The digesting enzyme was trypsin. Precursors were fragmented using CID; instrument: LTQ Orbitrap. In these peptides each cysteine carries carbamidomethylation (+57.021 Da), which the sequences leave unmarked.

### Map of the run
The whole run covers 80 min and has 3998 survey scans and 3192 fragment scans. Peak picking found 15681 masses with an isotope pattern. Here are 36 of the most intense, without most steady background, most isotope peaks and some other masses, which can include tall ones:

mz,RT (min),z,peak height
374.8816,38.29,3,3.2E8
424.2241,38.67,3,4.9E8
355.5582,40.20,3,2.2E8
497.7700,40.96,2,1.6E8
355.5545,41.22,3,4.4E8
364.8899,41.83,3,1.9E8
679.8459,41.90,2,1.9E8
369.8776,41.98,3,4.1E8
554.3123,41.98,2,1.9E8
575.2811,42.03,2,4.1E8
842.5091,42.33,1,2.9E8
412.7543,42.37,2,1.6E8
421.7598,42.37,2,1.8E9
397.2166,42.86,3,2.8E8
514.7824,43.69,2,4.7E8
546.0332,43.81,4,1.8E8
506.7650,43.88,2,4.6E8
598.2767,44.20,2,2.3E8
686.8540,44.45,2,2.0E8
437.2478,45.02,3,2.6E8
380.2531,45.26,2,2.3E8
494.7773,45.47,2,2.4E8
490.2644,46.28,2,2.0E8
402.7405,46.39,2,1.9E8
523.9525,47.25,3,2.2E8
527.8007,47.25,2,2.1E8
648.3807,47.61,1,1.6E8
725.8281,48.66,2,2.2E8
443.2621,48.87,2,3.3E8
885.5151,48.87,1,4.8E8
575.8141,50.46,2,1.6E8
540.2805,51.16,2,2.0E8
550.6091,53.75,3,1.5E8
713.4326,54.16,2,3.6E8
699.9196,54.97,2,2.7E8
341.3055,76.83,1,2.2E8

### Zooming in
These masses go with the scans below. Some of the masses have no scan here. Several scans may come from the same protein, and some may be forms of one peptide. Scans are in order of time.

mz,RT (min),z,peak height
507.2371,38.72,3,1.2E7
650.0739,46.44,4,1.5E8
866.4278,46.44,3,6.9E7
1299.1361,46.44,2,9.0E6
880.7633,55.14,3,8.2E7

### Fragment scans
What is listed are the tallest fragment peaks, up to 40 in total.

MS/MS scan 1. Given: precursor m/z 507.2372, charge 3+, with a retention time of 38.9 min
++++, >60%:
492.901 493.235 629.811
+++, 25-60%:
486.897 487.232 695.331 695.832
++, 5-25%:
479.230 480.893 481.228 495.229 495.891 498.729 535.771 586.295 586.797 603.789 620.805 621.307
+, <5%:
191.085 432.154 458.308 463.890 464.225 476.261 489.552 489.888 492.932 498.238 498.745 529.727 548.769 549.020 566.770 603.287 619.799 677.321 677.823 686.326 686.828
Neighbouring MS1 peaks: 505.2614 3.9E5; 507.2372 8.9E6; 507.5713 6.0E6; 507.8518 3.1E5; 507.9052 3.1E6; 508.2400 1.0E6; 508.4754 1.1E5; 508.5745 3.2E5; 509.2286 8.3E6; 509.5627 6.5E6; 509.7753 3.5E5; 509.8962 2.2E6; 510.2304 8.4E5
Peak labels:
y8++ 479.23
y9++ +I 535.77
y10++ +T 586.30
y11++ +S 629.81
y12++ +M 695.33
y12+++ 463.89
y11-H2O++ 620.81
y12-H2O++ 686.33
b4-H2O+ 432.15
y12+++ 13C 464.23
y10++ 13C 586.80
y11-H2O++ 13C 621.31
y12-H2O++ 13C 686.83
y12++ 13C 695.83
Sequence: [Carbamyl]-SMSTIHYNSHATK
P(correct): 35%

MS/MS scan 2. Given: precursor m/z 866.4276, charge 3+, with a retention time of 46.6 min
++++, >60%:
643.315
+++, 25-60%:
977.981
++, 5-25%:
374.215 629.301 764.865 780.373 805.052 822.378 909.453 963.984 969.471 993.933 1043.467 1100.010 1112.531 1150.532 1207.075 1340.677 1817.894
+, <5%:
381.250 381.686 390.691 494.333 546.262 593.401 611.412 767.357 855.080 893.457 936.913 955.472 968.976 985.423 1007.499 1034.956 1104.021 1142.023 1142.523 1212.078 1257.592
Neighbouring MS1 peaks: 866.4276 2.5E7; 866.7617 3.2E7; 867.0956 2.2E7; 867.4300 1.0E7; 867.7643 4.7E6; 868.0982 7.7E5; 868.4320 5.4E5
Peak labels:
y3+ +AQR 374.22
y5+ +GD 546.26
y6+ +P 643.32
y7+ +H 780.37
y7++ 390.69
y8+ +L 893.46
y9+ +N 1007.50
y11+ +SY 1257.59
y11++ 629.30
y13++ +RD 764.87
y14++ +D 822.38
y16++ +ND 936.91
y17++ +N 993.93
y18++ +V 1043.47
y19++ +L 1100.01
y20++ +T 1150.53
y20+++ 767.36
y21++ +L 1207.08
y21+++ 805.05
b6+ 611.41
b12+ 1340.68
b16+ 1817.89
b16++ 909.45
b17++ +H 977.98
b20++ +PGD 1112.53
b22++ +AQ 1212.08
y7-H2O++ 381.69
y17-NH3++ 985.42
y18-NH3++ 1034.96
y20-NH3++ 1142.02
b4-H2O+ 381.25
b5-H2O+ 494.33
b6-H2O+ 593.40
b17-H2O++ 968.98
b17-NH3++ 969.47
b20-NH3++ 1104.02
y20-NH3++ 13C 1142.52
Sequence: AILTLVNNDDRDSYNLHPGDAQR
P(correct): 99%

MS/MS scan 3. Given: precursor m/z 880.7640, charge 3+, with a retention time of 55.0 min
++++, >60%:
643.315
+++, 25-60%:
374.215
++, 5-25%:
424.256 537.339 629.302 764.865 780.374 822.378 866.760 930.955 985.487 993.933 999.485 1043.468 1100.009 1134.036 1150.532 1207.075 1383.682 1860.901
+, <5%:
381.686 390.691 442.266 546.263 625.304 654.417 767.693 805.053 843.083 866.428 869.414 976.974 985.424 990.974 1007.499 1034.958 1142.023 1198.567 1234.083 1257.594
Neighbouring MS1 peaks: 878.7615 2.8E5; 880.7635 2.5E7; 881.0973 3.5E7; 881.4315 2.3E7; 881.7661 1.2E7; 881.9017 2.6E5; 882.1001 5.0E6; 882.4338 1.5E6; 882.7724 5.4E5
Against scan 2, the neutral mass is about 43.01 Da heavier. Shared peaks include scan 2's y13++, y14++, y17++, y18++, y19++, y20++, y21++ and y21+++. Shifted by that mass, divided by the ion's charge: that scan's b6+ to 654.42, b12+ to 1383.68, b16+ to 1860.90, b16++ to 930.96, b17++ to 999.49.
Peak labels:
y3+ +AQR 374.22
y5+ +GD 546.26
y6+ +P 643.32
y7+ +H 780.37
y7++ 390.69
y9+ +NL 1007.50
y11+ +SY 1257.59
y11++ 629.30
y13++ +RD 764.87
y14++ +D 822.38
y17++ +NND 993.93
y18++ +V 1043.47
y19++ +L 1100.01
y20++ +T 1150.53
y21++ +L 1207.08
y21+++ 805.05
b4+ 442.27
b6+ +LV 654.42
b12+ 1383.68
b16+ 1860.90
b16++ 930.96
b17++ +H 999.49
b20++ +PGD 1134.04
y6-H2O+ 625.30
y7-H2O++ 381.69
y17-NH3++ 985.42
y18-NH3++ 1034.96
y20-NH3++ 1142.02
y21-NH3++ 1198.57
b4-H2O+ 424.26
b5-H2O+ 537.34
b17-NH3++ 990.97
Sequence: [Carbamyl]-AILTLVNNDDRDSYNLHPGDAQR
P(correct): 80%

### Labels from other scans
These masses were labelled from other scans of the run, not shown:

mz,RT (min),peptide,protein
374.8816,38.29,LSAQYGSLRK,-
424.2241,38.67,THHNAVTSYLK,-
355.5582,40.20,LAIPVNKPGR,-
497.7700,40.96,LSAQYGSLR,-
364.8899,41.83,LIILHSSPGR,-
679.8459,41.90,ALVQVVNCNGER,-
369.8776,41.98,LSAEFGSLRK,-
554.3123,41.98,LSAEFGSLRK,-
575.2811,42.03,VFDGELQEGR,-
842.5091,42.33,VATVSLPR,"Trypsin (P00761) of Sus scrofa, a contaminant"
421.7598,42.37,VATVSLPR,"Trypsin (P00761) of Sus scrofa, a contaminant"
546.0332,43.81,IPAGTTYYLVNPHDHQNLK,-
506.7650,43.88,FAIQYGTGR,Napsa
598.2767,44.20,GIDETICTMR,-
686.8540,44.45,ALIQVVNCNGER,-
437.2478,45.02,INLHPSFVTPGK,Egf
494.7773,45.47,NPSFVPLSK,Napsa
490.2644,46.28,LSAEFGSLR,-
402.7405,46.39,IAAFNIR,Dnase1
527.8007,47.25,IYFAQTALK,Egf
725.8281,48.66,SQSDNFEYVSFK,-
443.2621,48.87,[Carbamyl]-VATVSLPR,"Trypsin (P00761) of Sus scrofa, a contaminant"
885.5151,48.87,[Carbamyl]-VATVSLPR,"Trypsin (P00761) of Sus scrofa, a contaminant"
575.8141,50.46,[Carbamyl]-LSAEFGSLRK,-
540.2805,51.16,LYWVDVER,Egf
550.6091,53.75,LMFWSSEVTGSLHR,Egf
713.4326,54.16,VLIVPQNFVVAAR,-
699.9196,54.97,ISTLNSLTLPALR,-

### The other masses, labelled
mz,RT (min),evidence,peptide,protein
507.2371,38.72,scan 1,[Carbamyl]-SMSTIHYNSHATK (only a guess),-
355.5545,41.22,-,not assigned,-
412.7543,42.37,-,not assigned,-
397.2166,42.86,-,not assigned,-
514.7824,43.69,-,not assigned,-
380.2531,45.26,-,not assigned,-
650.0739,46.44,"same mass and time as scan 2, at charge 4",AILTLVNNDDRDSYNLHPGDAQR,-
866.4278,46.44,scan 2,AILTLVNNDDRDSYNLHPGDAQR,-
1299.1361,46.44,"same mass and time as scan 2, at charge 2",AILTLVNNDDRDSYNLHPGDAQR,-
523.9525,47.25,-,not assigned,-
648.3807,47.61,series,"likely a PEG-type polymer or detergent, in a series with steps of C2H4O",-
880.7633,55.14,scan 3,[Carbamyl]-AILTLVNNDDRDSYNLHPGDAQR (uncertain),-
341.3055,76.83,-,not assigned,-